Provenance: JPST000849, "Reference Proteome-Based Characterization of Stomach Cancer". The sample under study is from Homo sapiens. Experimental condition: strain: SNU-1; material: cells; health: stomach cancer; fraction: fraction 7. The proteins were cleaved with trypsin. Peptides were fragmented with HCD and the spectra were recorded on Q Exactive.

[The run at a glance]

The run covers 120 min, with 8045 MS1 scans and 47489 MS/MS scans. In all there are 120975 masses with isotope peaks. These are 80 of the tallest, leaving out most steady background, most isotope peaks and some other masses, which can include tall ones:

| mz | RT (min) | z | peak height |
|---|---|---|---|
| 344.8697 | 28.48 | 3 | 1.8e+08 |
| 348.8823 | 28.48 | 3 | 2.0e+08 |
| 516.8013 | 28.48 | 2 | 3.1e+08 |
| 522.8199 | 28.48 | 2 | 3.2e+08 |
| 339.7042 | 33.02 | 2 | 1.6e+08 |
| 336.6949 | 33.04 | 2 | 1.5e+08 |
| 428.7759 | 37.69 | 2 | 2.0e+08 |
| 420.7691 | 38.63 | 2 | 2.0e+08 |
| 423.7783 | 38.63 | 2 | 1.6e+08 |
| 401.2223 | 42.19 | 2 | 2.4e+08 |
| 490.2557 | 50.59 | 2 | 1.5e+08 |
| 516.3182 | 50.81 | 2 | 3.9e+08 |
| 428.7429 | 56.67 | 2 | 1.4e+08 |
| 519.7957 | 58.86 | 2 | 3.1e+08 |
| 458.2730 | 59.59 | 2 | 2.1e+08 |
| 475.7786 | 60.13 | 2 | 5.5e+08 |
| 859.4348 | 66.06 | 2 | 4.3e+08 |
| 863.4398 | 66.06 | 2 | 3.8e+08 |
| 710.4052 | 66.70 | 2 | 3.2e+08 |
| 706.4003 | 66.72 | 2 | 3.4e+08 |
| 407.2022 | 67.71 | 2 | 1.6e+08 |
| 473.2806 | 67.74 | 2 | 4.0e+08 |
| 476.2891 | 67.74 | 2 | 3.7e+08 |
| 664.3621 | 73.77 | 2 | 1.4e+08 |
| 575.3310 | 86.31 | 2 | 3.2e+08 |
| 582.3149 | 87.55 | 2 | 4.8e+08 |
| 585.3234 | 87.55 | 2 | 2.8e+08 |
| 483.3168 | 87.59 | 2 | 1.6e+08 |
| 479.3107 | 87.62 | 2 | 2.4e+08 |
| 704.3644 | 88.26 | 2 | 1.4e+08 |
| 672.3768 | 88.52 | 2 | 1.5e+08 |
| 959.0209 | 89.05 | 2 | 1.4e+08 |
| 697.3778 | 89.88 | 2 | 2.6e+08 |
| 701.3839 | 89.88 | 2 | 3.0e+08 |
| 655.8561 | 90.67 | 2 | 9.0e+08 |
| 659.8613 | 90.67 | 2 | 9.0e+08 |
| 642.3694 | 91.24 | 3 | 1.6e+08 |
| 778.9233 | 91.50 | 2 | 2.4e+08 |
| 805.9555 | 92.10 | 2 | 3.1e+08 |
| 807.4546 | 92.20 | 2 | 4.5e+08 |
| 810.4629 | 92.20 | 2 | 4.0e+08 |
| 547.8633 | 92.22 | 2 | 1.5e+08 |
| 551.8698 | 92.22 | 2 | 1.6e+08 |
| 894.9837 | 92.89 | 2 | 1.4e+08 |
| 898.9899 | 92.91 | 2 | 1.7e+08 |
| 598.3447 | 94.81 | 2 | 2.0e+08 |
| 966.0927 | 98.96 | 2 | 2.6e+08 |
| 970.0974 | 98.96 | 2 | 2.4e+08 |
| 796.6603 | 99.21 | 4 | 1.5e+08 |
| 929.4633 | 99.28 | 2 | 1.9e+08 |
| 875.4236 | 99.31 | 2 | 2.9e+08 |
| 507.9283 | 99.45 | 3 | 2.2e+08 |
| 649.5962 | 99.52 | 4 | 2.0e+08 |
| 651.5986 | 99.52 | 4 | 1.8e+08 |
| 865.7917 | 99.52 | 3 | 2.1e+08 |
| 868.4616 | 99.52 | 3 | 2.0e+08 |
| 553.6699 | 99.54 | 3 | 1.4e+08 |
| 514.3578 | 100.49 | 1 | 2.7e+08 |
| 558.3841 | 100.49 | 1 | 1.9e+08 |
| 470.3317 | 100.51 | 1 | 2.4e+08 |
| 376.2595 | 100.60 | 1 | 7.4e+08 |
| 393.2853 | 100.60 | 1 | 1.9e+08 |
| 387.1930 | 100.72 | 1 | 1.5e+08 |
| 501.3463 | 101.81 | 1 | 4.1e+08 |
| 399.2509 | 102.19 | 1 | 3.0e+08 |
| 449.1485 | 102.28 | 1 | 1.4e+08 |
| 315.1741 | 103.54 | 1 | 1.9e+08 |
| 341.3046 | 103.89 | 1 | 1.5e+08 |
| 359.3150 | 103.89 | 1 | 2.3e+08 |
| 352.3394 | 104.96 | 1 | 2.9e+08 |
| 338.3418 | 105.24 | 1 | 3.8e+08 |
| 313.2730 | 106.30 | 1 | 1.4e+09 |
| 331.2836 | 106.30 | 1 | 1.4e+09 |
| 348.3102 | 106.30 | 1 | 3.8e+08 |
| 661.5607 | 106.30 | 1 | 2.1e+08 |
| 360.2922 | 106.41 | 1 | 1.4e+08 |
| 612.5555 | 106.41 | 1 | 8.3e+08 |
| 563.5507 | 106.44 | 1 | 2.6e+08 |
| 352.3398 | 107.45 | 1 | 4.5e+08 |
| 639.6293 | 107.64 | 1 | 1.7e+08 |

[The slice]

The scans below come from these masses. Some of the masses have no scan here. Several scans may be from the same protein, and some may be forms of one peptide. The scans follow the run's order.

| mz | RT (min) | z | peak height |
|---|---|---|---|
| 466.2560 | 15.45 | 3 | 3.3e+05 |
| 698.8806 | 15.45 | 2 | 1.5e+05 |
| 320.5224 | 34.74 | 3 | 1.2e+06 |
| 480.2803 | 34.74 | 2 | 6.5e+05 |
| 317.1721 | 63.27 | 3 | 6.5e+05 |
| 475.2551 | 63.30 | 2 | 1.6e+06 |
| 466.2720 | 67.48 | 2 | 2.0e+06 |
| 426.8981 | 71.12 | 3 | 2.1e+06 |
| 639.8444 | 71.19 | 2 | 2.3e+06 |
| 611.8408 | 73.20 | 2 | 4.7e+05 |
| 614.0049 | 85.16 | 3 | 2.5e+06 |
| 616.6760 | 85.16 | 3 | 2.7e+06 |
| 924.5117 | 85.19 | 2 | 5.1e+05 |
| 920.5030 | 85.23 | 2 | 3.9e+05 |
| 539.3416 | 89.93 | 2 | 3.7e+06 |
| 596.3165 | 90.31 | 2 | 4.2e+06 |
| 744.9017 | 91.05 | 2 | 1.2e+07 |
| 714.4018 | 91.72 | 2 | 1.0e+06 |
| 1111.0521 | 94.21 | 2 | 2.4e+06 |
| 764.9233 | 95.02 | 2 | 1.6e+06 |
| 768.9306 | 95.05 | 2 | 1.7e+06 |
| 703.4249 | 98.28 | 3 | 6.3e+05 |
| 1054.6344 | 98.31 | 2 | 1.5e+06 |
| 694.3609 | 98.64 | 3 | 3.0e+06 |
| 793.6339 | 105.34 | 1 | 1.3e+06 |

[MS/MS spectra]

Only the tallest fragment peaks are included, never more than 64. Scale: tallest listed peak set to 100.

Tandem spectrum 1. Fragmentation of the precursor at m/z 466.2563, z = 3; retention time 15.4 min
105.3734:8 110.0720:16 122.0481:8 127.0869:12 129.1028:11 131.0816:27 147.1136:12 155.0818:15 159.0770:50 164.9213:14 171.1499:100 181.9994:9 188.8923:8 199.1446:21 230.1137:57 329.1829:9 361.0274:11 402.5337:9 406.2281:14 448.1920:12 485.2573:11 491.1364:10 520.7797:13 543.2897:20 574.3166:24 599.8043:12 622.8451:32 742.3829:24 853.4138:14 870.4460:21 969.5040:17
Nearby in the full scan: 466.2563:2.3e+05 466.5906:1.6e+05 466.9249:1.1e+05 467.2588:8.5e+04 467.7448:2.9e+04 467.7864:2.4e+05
Proposed peptide: VVSAAVQAQHSATK (prob. 99%)
Marked peaks:
- a2, 171.1499
- int(SAA), 230.1137
- int(SA), 159.0770
- int(SA-CO), 131.0816
- y7, 742.3829
- y8, 870.4460
- b2, 199.1446
- y5, 543.2897
- y9, 969.5040
- immonium H, 110.0720
- y4, 406.2281
- y8-NH3, 853.4138
- y10^2, 520.7797
- y12^2, 599.8043
- y1, 147.1136
- y9^2, 485.2573
- y1-H2O, 129.1028
- int(VSAA), 329.1829

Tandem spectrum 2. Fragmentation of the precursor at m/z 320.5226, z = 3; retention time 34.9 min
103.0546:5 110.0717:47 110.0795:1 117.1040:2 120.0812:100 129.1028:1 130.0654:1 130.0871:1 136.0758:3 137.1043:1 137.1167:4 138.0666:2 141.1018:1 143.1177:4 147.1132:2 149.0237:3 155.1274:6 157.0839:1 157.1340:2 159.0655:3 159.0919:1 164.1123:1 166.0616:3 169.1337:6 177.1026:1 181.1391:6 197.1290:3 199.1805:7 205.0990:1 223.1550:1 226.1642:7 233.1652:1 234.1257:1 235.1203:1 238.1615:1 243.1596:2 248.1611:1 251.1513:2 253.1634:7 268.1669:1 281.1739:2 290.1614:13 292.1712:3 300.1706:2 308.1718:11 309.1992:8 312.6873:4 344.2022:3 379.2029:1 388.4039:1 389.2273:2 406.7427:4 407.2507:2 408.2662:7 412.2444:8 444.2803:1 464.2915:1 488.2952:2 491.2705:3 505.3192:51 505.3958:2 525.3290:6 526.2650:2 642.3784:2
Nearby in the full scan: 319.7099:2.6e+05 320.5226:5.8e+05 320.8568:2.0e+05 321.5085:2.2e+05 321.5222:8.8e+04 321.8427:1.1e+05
Proposed peptide: FGIHPVAGR(+6) (prob. 99%)
Marked peaks:
- immonium F, 120.0812
- y5, 505.3192
- immonium H, 110.0717
- int(GIH), 308.1718
- y3, 309.1992
- y5^2, 253.1634
- y4, 408.2662
- int(PV-CO), 169.1337
- y1, 181.1391
- y8^2, 406.7427
- y3-NH3, 292.1712
- int(PV), 197.1290
- int(IH), 251.1513
- b3-H2O, 300.1706
- y6, 642.3784
- y5-NH3, 488.2952
- int(IH-CO), 223.1550
- a2, 177.1026
- int(PVA), 268.1669
- y1-NH3, 164.1123
- int(HP), 235.1203
- y2, 238.1615
- b2, 205.0990

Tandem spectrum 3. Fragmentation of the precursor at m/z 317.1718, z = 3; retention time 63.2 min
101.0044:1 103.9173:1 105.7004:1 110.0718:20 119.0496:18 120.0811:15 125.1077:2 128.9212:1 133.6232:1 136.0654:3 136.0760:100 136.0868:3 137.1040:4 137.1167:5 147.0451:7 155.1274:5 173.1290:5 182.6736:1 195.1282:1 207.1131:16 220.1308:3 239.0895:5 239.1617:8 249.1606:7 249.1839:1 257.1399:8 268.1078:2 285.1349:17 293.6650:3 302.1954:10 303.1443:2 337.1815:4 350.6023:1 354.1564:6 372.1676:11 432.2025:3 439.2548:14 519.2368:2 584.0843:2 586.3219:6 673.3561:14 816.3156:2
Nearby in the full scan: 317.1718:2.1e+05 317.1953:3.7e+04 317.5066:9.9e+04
Proposed peptide: YLSFHFK(+8) (prob. 99%)
Marked peaks:
- immonium Y, 136.0760
- immonium H, 110.0718
- int(FH), 285.1349
- immonium F, 120.0811
- y5, 673.3561
- y3, 439.2548
- int(SFH), 372.1676
- y2, 302.1954
- int(FH-CO), 257.1399
- a2, 249.1606
- y4, 586.3219
- int(SFH-H2O), 354.1564
- y1-H2O, 137.1167
- y1, 155.1274
- y5^2, 337.1815
- int(FHF), 432.2025
- y3^2, 220.1308
- y4^2, 293.6650
- int(SFHF), 519.2368

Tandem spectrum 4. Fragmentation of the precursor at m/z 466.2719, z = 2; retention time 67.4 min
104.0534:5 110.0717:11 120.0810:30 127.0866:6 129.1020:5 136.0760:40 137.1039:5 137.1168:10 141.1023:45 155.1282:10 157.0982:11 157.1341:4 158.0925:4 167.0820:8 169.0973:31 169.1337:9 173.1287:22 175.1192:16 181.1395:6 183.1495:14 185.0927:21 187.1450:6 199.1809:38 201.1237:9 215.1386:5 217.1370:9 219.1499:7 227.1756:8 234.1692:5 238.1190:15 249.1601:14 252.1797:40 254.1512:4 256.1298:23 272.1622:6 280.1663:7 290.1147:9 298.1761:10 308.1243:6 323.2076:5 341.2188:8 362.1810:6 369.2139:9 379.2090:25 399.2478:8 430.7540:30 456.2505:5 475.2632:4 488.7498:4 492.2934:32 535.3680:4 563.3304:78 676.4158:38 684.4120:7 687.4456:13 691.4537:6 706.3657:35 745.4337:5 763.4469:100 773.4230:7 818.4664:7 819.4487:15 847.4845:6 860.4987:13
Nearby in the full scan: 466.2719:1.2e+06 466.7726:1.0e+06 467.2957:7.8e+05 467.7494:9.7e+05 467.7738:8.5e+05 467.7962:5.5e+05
Proposed peptide: APSIALGFR (prob. 99%)
Marked peaks:
- y7, 763.4469
- y5, 563.3304
- a2, 141.1023
- y6, 676.4158
- y4, 492.2934
- b2, 169.0973
- immonium F, 120.0810
- y8^2, 430.7540
- y3, 379.2090
- b3, 256.1298
- int(SI-CO), 173.1287
- int(PS), 185.0927
- y1, 175.1192
- b3-H2O, 238.1190
- y8, 860.4987
- int(PS-CO), 157.0982
- int(PSI), 298.1761
- b4, 369.2139
- int(SI), 201.1237
- int(PS-H2O), 167.0820
- a4, 341.2188
- int(PSI-H2O), 280.1663
- y3-NH3, 362.1810
- int(SIA), 272.1622
- y7-H2O, 745.4337
- y1-NH3, 158.0925
- int(SIA-H2O), 254.1512
- y4-NH3, 475.2632

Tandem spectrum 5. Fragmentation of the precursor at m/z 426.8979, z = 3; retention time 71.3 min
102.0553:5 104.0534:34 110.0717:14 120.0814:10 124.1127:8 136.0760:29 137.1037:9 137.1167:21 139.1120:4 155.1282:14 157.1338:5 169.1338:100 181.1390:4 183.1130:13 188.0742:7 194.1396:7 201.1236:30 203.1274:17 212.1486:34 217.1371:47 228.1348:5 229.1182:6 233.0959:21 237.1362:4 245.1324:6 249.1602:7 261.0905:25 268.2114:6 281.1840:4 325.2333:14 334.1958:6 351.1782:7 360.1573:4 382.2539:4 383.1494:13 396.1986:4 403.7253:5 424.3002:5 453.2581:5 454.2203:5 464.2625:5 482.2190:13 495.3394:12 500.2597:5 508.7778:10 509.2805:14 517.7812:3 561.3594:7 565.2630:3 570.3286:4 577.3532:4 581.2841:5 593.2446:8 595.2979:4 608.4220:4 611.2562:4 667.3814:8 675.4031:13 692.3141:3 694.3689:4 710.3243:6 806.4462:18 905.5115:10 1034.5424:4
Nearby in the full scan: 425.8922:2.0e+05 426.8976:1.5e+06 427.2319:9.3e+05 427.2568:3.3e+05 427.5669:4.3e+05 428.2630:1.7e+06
Proposed peptide: LMEVMNHVLGK(+8) (prob. 99%)
Marked peaks:
- a2, 217.1371
- immonium M, 104.0534
- y2, 212.1486
- y1-H2O, 137.1167
- y7, 806.4462
- y3, 325.2333
- immonium H, 110.0717
- y1, 155.1282
- y6, 675.4031
- int(MNH), 383.1494
- int(VMNH), 482.2190
- y9-H2O^2, 508.7778
- y8, 905.5115
- y2-H2O, 194.1396
- y5, 561.3594
- int(NHV), 351.1782
- b2, 245.1324
- y4, 424.3002
- y8^2, 453.2581
- y7^2, 403.7253
- int(NHVL), 464.2625
- immonium E, 102.0553
- int(MEV), 360.1573
- y5^2, 281.1840
- y9^2, 517.7812

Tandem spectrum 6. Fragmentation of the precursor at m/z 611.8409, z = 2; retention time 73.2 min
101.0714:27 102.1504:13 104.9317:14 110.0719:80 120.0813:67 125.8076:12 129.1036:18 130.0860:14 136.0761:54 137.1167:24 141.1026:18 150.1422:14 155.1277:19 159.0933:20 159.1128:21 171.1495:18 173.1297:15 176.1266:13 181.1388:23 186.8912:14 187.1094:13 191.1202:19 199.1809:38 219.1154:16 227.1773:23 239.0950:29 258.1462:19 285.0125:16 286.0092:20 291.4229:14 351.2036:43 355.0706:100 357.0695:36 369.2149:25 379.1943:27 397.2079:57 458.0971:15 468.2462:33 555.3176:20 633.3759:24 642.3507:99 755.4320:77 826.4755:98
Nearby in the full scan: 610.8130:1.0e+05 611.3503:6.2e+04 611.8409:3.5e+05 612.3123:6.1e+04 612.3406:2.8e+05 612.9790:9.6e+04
Proposed peptide: unassigned

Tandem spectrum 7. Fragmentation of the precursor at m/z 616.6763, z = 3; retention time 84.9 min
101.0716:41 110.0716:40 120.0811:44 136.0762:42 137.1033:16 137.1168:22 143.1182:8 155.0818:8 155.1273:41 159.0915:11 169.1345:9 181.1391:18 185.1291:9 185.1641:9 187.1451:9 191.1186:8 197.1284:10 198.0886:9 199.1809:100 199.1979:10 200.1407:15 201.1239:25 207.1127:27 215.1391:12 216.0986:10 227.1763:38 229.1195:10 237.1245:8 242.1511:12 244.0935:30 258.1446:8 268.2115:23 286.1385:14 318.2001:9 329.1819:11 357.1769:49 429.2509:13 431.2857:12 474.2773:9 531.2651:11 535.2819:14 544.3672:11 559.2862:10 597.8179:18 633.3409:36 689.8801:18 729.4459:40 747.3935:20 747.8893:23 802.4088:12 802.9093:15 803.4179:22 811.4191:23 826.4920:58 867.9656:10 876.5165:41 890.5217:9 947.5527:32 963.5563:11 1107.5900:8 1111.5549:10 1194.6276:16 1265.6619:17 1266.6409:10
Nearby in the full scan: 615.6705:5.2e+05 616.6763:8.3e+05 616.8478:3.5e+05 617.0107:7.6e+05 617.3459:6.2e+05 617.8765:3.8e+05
Proposed peptide: ILQDIASGSHPFSQVLK(+8) (prob. 99%)
Marked peaks:
- a2, 199.1809
- y7, 826.4920
- int(LQD), 357.1769
- immonium F, 120.0811
- y1, 155.1273
- immonium Q, 101.0716
- y6, 729.4459
- immonium H, 110.0716
- b2, 227.1763
- y12^2, 633.3409
- int(QD), 244.0935
- int(DI-CO), 201.1239
- y14^2 iso1, 747.8893
- y15^2, 811.4191
- y2, 268.2115
- y1-H2O, 137.1168
- y15-NH3^2 iso1, 803.4179
- y14^2, 747.3935
- y13^2, 689.8801
- y11^2, 597.8179
- y12, 1265.6619
- y11, 1194.6276
- y15-NH3^2, 802.9093
- int(LQ), 242.1511
- y15-H2O^2, 802.4088
- y8, 963.5563
- int(IASG), 329.1819
- int(SQ), 216.0986
- b12, 1266.6409
- y16^2, 867.9656
- int(PFSQV), 559.2862
- int(DI), 229.1195
- int(SQ-H2O), 198.0886
- int(IA), 185.1291
- y10, 1107.5900

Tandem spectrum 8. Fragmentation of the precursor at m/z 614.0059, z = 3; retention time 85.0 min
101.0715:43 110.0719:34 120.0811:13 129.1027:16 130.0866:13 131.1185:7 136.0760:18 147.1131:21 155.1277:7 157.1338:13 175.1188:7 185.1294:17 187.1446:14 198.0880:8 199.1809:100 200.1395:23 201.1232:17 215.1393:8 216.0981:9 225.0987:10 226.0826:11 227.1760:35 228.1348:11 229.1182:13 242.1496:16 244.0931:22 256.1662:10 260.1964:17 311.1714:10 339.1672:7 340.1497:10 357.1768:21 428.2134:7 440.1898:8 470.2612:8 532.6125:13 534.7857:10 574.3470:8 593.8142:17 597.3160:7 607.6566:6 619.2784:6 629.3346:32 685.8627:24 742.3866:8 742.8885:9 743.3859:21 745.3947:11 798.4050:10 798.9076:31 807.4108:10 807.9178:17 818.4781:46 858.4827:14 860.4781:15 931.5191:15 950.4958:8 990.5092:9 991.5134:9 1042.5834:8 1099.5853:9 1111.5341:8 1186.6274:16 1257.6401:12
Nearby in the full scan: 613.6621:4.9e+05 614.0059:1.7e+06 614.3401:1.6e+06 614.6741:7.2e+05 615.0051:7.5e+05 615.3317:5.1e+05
Relative to scan 7, the neutral mass is about 8.01 Da lighter. Shared peaks include scan 7's b2. Moved by the same mass: scan 7's y1 to 147.1131, y2 to 260.1964, y7 to 818.4781, y10 to 1099.5853, y11 to 1186.6274.
Proposed peptide: ILQDIASGSHPFSQVLK (prob. 99%)
Marked peaks:
- a2, 199.1809
- y7, 818.4781
- immonium Q, 101.0715
- b2, 227.1760
- immonium H, 110.0719
- y12^2, 629.3346
- y15-NH3^2, 798.9076
- y13^2, 685.8627
- int(QV-CO), 200.1395
- int(QD), 244.0931
- y14^2, 743.3859
- int(LQD), 357.1768
- y1, 147.1131
- y11^2, 593.8142
- y2, 260.1964
- y15^2 iso1, 807.9178
- int(IA), 185.1294
- int(DI-CO), 201.1232
- int(LQ), 242.1496
- y11, 1186.6274
- y1-H2O, 129.1027
- int(IA-CO), 157.1338
- immonium F, 120.0811
- y1-NH3, 130.0866
- int(DI), 229.1182
- y12, 1257.6401
- int(QV), 228.1348
- y15-H2O^2, 798.4050
- int(SH), 225.0987
- y15^2, 807.4108
- int(SQ), 216.0981
- y10, 1099.5853
- b4, 470.2612
- int(SQ-H2O), 198.0880
- y5, 574.3470
- y9, 1042.5834
- int(QDIA), 428.2134

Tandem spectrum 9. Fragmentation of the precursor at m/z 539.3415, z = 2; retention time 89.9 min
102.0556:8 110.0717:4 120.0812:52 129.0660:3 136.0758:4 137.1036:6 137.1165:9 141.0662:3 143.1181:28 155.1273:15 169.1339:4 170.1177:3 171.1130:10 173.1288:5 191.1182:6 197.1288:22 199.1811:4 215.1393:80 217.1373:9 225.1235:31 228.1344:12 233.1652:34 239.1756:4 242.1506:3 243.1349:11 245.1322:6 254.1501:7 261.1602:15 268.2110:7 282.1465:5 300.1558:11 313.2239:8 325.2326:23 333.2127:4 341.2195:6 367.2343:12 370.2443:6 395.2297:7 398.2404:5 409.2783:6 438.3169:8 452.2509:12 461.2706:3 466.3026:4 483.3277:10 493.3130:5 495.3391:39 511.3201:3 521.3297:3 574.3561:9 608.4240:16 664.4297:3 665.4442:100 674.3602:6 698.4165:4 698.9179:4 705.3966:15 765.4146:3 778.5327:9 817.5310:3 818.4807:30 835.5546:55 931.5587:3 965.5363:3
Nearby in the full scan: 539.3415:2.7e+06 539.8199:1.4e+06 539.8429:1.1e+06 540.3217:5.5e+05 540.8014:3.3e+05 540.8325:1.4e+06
Proposed peptide: ELGLGLGLGLK(+8) (prob. 99%)
Marked peaks:
- y7, 665.4442
- a2, 215.1393
- y9, 835.5546
- y5, 495.3391
- b2-H2O, 225.1235
- int(LG-CO), 143.1181
- y3, 325.2326
- y6, 608.4240
- y1, 155.1273
- b5-H2O, 452.2509
- int(GLG), 228.1344
- b3, 300.1558
- b2, 243.1349
- int(LG), 171.1130
- y8, 778.5327
- y1-H2O, 137.1165
- a1, 102.0556
- y4, 438.3169
- y2, 268.2110
- b4-H2O, 395.2297
- int(LGLG), 341.2195
- b3-H2O, 282.1465

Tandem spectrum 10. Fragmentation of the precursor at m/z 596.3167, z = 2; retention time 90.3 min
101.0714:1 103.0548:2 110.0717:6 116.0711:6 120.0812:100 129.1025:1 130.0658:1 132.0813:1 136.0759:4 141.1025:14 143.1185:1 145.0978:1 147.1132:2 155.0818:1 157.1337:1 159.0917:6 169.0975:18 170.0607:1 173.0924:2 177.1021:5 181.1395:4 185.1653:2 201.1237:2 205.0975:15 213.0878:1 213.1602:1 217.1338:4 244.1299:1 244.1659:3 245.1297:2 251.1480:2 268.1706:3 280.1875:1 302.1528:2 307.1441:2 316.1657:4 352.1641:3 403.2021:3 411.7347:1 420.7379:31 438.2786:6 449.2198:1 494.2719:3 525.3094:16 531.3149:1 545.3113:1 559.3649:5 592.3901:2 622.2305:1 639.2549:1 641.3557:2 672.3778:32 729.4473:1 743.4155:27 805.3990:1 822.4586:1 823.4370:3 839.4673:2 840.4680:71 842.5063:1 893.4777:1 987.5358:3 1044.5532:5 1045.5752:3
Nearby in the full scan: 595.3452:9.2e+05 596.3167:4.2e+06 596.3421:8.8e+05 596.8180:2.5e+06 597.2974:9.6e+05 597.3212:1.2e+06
Proposed peptide: FGFPAFSGISR(+6) (prob. 99%)
Marked peaks:
- immonium F, 120.0812
- y8, 840.4680
- y6, 672.3778
- y8^2, 420.7379
- y7, 743.4155
- int(PA), 169.0975
- y5, 525.3094
- b2, 205.0975
- int(PA-CO), 141.1025
- y4, 438.2786
- a2, 177.1021
- y10, 1044.5532
- y1, 181.1395
- int(FPA), 316.1657
- int(FP-CO), 217.1338
- y2, 268.1706
- b3, 352.1641
- y9^2, 494.2719
- y8-NH3, 823.4370
- y9, 987.5358
- y2-NH3, 251.1480
- int(IS), 201.1237
- int(FP), 245.1297
- int(GFP), 302.1528
- y8-H2O^2, 411.7347
- y8-H2O, 822.4586
- b4, 449.2198

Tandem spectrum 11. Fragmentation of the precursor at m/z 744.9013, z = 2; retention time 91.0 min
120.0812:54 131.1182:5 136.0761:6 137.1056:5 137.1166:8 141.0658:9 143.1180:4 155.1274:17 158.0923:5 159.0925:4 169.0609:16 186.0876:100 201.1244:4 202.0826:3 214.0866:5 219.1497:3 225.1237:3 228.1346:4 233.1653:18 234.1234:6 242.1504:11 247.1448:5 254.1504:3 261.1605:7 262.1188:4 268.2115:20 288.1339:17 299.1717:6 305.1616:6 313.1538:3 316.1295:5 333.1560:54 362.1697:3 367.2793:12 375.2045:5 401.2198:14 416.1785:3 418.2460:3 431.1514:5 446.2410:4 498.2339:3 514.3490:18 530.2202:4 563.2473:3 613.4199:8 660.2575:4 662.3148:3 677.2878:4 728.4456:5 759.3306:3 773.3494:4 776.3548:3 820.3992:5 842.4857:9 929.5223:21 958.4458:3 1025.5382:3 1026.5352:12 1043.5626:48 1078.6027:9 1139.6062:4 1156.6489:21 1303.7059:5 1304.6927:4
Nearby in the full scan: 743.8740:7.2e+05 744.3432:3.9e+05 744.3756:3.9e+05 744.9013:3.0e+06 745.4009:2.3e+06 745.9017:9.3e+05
Proposed peptide: ANFLNSNDVFVLK(+8) (prob. 99%)
Marked peaks:
- b2, 186.0876
- immonium F, 120.0812
- b3, 333.1560
- y9, 1043.5626
- y8, 929.5223
- y10, 1156.6489
- y2, 268.2115
- int(FL-CO), 233.1653
- y4, 514.3490
- y1, 155.1274
- b2-NH3, 169.0609
- y9-NH3, 1026.5352
- y3, 367.2793
- y7, 842.4857
- y5, 613.4199
- y1-H2O, 137.1166
- int(FL), 261.1605
- int(NF-CO), 234.1234
- a3, 305.1616
- y11, 1303.7059
- a2, 158.0923
- int(NFL), 375.2045
- y6, 728.4456
- int(NSND), 431.1514
- int(VF), 247.1448
- b3-NH3, 316.1295
- int(NF), 262.1188
- int(LN), 228.1346
- b4, 446.2410
- int(NS), 202.0826
- int(VF-CO), 219.1497
- a4, 418.2460
- int(DVF), 362.1697
- int(SNDV), 416.1785

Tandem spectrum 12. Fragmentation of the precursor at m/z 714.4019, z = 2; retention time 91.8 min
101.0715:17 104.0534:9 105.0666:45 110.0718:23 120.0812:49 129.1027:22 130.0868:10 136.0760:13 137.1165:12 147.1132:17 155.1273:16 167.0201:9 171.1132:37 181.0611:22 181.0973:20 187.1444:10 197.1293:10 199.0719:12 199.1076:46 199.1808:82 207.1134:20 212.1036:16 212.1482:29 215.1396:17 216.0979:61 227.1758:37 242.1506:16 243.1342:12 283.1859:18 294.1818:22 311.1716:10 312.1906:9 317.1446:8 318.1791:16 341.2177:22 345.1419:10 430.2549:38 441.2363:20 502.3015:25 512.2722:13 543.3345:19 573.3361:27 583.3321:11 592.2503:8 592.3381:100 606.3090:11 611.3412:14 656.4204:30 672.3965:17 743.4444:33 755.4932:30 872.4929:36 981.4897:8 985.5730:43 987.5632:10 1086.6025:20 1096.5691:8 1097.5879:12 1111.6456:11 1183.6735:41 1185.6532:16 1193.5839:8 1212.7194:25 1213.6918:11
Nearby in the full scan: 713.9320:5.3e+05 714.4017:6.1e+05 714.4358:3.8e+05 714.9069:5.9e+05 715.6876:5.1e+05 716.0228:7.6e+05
Proposed peptide: SQTDQLVLIFAGK(+8) (prob. 99%)
Marked peaks:
- b2, 216.0979
- immonium F, 120.0812
- y4, 430.2549
- y7, 755.4932
- y6, 656.4204
- y2, 212.1482
- y11, 1212.7194
- int(QLV), 341.2177
- y5, 543.3345
- y3, 283.1859
- immonium Q, 101.0715
- y1, 155.1273
- b2-NH3, 199.0719
- y1-H2O, 137.1165
- y10, 1111.6456
- int(QTD), 345.1419
- b3, 317.1446

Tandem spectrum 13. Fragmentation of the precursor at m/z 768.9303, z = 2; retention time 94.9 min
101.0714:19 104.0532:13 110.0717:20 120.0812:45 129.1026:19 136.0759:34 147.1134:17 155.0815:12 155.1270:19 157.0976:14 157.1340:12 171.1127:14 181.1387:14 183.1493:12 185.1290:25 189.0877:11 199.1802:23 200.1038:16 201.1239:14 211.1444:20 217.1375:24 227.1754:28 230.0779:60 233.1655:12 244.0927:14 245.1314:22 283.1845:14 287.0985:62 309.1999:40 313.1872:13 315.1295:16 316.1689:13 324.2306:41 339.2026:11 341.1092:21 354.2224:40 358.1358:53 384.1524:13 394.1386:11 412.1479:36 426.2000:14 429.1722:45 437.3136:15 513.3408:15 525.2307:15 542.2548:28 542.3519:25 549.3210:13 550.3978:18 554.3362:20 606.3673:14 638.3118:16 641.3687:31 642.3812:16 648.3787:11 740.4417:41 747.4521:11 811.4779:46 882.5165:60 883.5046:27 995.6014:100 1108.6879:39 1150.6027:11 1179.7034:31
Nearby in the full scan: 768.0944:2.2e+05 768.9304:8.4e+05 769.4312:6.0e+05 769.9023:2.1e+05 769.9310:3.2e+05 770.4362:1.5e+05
Proposed peptide: NDGAAILAAVSSIAQK(+8) (prob. 99%)
Marked peaks:
- y10, 995.6014
- b3, 287.0985
- b2, 230.0779
- y9, 882.5165
- b4, 358.1358
- y8, 811.4779
- b5, 429.1722
- y7, 740.4417
- y3, 354.2224
- y11, 1108.6879
- b5-NH3, 412.1479
- y6, 641.3687
- y12, 1179.7034
- int(IL), 227.1754
- b6, 542.2548
- int(AI), 185.1290
- int(IL-CO), 199.1802
- b4-NH3, 341.1092
- y5, 554.3362
- immonium Q, 101.0714
- y1, 155.1270
- int(DGAA), 315.1295
- int(AQ), 200.1038
- b7-NH3, 638.3118
- b6-NH3, 525.2307
- int(SI), 201.1239
- y2, 283.1845
- int(AV), 171.1127
- int(DGA), 244.0927
- int(IAQ), 313.1872
- int(AI-CO), 157.1340

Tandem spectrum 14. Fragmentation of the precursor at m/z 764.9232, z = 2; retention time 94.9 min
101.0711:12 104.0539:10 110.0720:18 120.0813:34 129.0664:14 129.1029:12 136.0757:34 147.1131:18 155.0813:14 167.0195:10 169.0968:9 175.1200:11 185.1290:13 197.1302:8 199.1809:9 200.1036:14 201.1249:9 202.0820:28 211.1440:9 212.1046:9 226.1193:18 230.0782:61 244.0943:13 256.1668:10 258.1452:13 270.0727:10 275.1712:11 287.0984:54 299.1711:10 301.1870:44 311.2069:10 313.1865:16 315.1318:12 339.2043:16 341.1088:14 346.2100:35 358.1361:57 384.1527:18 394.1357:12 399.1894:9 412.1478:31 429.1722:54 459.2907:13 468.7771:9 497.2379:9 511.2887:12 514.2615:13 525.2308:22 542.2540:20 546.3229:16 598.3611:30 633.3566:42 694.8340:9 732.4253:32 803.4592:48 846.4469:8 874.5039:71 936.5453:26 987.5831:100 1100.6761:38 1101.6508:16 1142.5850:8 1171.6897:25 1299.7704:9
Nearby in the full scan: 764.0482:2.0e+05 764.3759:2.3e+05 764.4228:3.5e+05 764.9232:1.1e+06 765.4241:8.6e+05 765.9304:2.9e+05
Compared with scan 13, the neutral mass is about 8.01 Da lighter. Shared peaks include that scan's b2, b3, b4, b5 and b6. Moved by the same mass: scan 13's y1 to 147.1131, y2 to 275.1712, y3 to 346.2100, y5 to 546.3229, y6 to 633.3566.
Proposed peptide: NDGAAILAAVSSIAQK (prob. 99%)
Marked peaks:
- y10, 987.5831
- y9, 874.5039
- b2, 230.0782
- b4, 358.1361
- b3, 287.0984
- b5, 429.1722
- y8, 803.4592
- y6, 633.3566
- y11, 1100.6761
- y3, 346.2100
- y7, 732.4253
- b5-NH3, 412.1478
- a2, 202.0820
- y12, 1171.6897
- b6-NH3, 525.2308
- b6, 542.2540
- y1, 147.1131
- y5, 546.3229
- int(IAQ), 313.1865
- b4-NH3, 341.1088
- int(AQ), 200.1036
- int(GA), 129.0664
- y4, 459.2907
- int(AI), 185.1290
- a6, 514.2615
- y2-NH3, 258.1452
- int(DGA), 244.0943
- y1-H2O, 129.1029
- int(DGAA), 315.1318
- immonium Q, 101.0711
- y2, 275.1712
- int(AAI), 256.1668
- b3-NH3, 270.0727
- int(SI), 201.1249
- y14, 1299.7704

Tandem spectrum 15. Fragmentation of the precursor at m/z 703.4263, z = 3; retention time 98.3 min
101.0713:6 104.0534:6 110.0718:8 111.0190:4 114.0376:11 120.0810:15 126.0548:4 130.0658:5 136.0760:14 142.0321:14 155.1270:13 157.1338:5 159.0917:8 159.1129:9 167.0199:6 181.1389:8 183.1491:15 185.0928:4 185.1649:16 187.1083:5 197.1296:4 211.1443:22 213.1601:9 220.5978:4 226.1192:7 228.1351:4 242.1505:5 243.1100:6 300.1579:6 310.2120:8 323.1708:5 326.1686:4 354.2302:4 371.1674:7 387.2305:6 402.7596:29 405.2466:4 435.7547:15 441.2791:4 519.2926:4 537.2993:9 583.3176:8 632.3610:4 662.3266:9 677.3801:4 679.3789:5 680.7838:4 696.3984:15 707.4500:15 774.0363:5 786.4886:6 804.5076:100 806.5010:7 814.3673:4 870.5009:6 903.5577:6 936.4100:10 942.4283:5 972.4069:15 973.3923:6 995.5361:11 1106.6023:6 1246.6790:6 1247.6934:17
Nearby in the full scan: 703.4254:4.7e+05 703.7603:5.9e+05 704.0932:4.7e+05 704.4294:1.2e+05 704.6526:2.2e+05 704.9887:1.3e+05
Proposed peptide: LVNQQLLADPLVPPQLTIK(+8) (prob. 90%)
Marked peaks:
- y7, 804.5076
- y7^2, 402.7596
- a2, 185.1649
- y6, 707.4500
- b6, 696.3984
- y1, 155.1270
- b9, 995.5361
- int(PPQLT), 537.2993
- b2, 213.1601
- b5, 583.3176
- int(PLV), 310.2120
- int(NQQ), 371.1674
- immonium Q, 101.0713
- y8, 903.5577
- y7-H2O, 786.4886
- int(PPQ), 323.1708
- b6-NH3, 679.3789
- int(DPL), 326.1686
- y6^2, 354.2302

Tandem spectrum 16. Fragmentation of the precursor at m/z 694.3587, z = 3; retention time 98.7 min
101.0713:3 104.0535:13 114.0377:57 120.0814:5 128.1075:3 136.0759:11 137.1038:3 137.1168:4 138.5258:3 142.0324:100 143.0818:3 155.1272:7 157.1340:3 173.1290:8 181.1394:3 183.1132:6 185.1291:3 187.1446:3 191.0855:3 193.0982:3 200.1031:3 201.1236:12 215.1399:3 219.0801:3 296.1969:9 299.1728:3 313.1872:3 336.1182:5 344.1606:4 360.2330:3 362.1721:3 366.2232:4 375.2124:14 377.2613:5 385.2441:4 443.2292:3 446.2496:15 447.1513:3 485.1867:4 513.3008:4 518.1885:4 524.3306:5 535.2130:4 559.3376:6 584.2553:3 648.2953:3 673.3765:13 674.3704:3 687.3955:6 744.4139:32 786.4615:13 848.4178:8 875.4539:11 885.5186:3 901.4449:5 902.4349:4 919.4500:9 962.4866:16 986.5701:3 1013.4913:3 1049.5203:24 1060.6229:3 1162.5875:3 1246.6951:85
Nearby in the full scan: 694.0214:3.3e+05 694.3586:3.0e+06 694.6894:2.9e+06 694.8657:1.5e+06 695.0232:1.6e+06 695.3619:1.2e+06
Proposed peptide: VTIAQGYDALSSMANIAGYK(+8) (prob. 90%)
Marked peaks:
- y7, 744.4139
- y10, 1049.5203
- y9, 962.4866
- y4, 446.2496
- y3, 375.2124
- immonium M, 104.0535
- y6, 673.3765
- b2, 201.1236
- immonium Y, 136.0759
- y8, 875.4539
- b3-H2O, 296.1969
- b9, 919.4500
- a2, 173.1290
- b8, 848.4178
- y1, 155.1272
- b2-H2O, 183.1132
- y5, 559.3376
- int(GYD), 336.1182
- b9-H2O, 901.4449
- b9-NH3, 902.4349
- b4, 385.2441
- y1-H2O, 137.1168
- b5, 513.3008
- int(ANI), 299.1728
- int(IAQ), 313.1872
- immonium Q, 101.0713

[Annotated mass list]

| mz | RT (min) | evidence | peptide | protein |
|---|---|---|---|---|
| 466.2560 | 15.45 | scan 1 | VVSAAVQAQHSATK | RAB3GAP2 |
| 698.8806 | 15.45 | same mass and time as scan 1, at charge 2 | VVSAAVQAQHSATK | RAB3GAP2 |
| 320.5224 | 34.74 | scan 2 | FGIHPVAGR(+6) | NNT |
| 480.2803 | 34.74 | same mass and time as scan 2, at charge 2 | FGIHPVAGR(+6) | NNT |
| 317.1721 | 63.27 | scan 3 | YLSFHFK(+8) | BLVRA |
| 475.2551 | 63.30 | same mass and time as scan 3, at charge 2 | YLSFHFK(+8) | BLVRA |
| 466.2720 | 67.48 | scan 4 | APSIALGFR | MFSD10 |
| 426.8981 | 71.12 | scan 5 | LMEVMNHVLGK(+8) | VIL1 |
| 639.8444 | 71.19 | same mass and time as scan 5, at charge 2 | LMEVMNHVLGK(+8) | VIL1 |
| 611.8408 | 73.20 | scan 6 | unknown | - |
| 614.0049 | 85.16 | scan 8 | ILQDIASGSHPFSQVLK | NDUFS1 |
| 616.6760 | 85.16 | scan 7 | ILQDIASGSHPFSQVLK(+8) | NDUFS1 |
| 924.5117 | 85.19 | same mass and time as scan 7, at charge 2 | ILQDIASGSHPFSQVLK(+8) | NDUFS1 |
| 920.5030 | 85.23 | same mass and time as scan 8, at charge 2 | ILQDIASGSHPFSQVLK | NDUFS1 |
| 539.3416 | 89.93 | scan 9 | ELGLGLGLGLK(+8) | RBM42 |
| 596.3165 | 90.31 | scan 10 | FGFPAFSGISR(+6) | BLVRA |
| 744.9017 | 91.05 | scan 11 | ANFLNSNDVFVLK(+8) | VIL1 |
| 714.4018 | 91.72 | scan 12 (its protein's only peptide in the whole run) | SQTDQLVLIFAGK(+8) | UBQLN2 (rests on one peptide) |
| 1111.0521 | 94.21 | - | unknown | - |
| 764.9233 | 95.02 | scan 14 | NDGAAILAAVSSIAQK | NDUFS1 |
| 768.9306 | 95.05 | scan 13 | NDGAAILAAVSSIAQK(+8) | NDUFS1 |
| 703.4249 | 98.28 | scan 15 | LVNQQLLADPLVPPQLTIK(+8) | NDUFS1 |
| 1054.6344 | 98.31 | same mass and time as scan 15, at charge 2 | LVNQQLLADPLVPPQLTIK(+8) | NDUFS1 |
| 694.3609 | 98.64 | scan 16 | VTIAQGYDALSSMANIAGYK(+8) | NNT |
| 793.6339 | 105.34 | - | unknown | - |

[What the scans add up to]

- Scans 2 and 16: 2 peptides of NAD(P) transhydrogenase, mitochondrial (NNT, Q13423). These scans cover residues 183-202 and 960-968 of its 1086 residues.
- Scans 3 and 10: 2 peptides of Biliverdin reductase A (BLVRA, P53004). These scans cover residues 162-172 and 228-234 of its 296 residues.
- Scans 5 and 11: 2 peptides of Villin-1 (VIL1, P09327). These scans cover residues 222-232 and 537-549 of its 827 residues.
- Scans 7, 8, 13, 14 and 15: 3 peptides of NADH-ubiquinone oxidoreductase 75 kDa subunit, mitochondrial (NDUFS1, P28331). These scans cover residues 451-467, 484-499 and 674-692 of its 727 residues.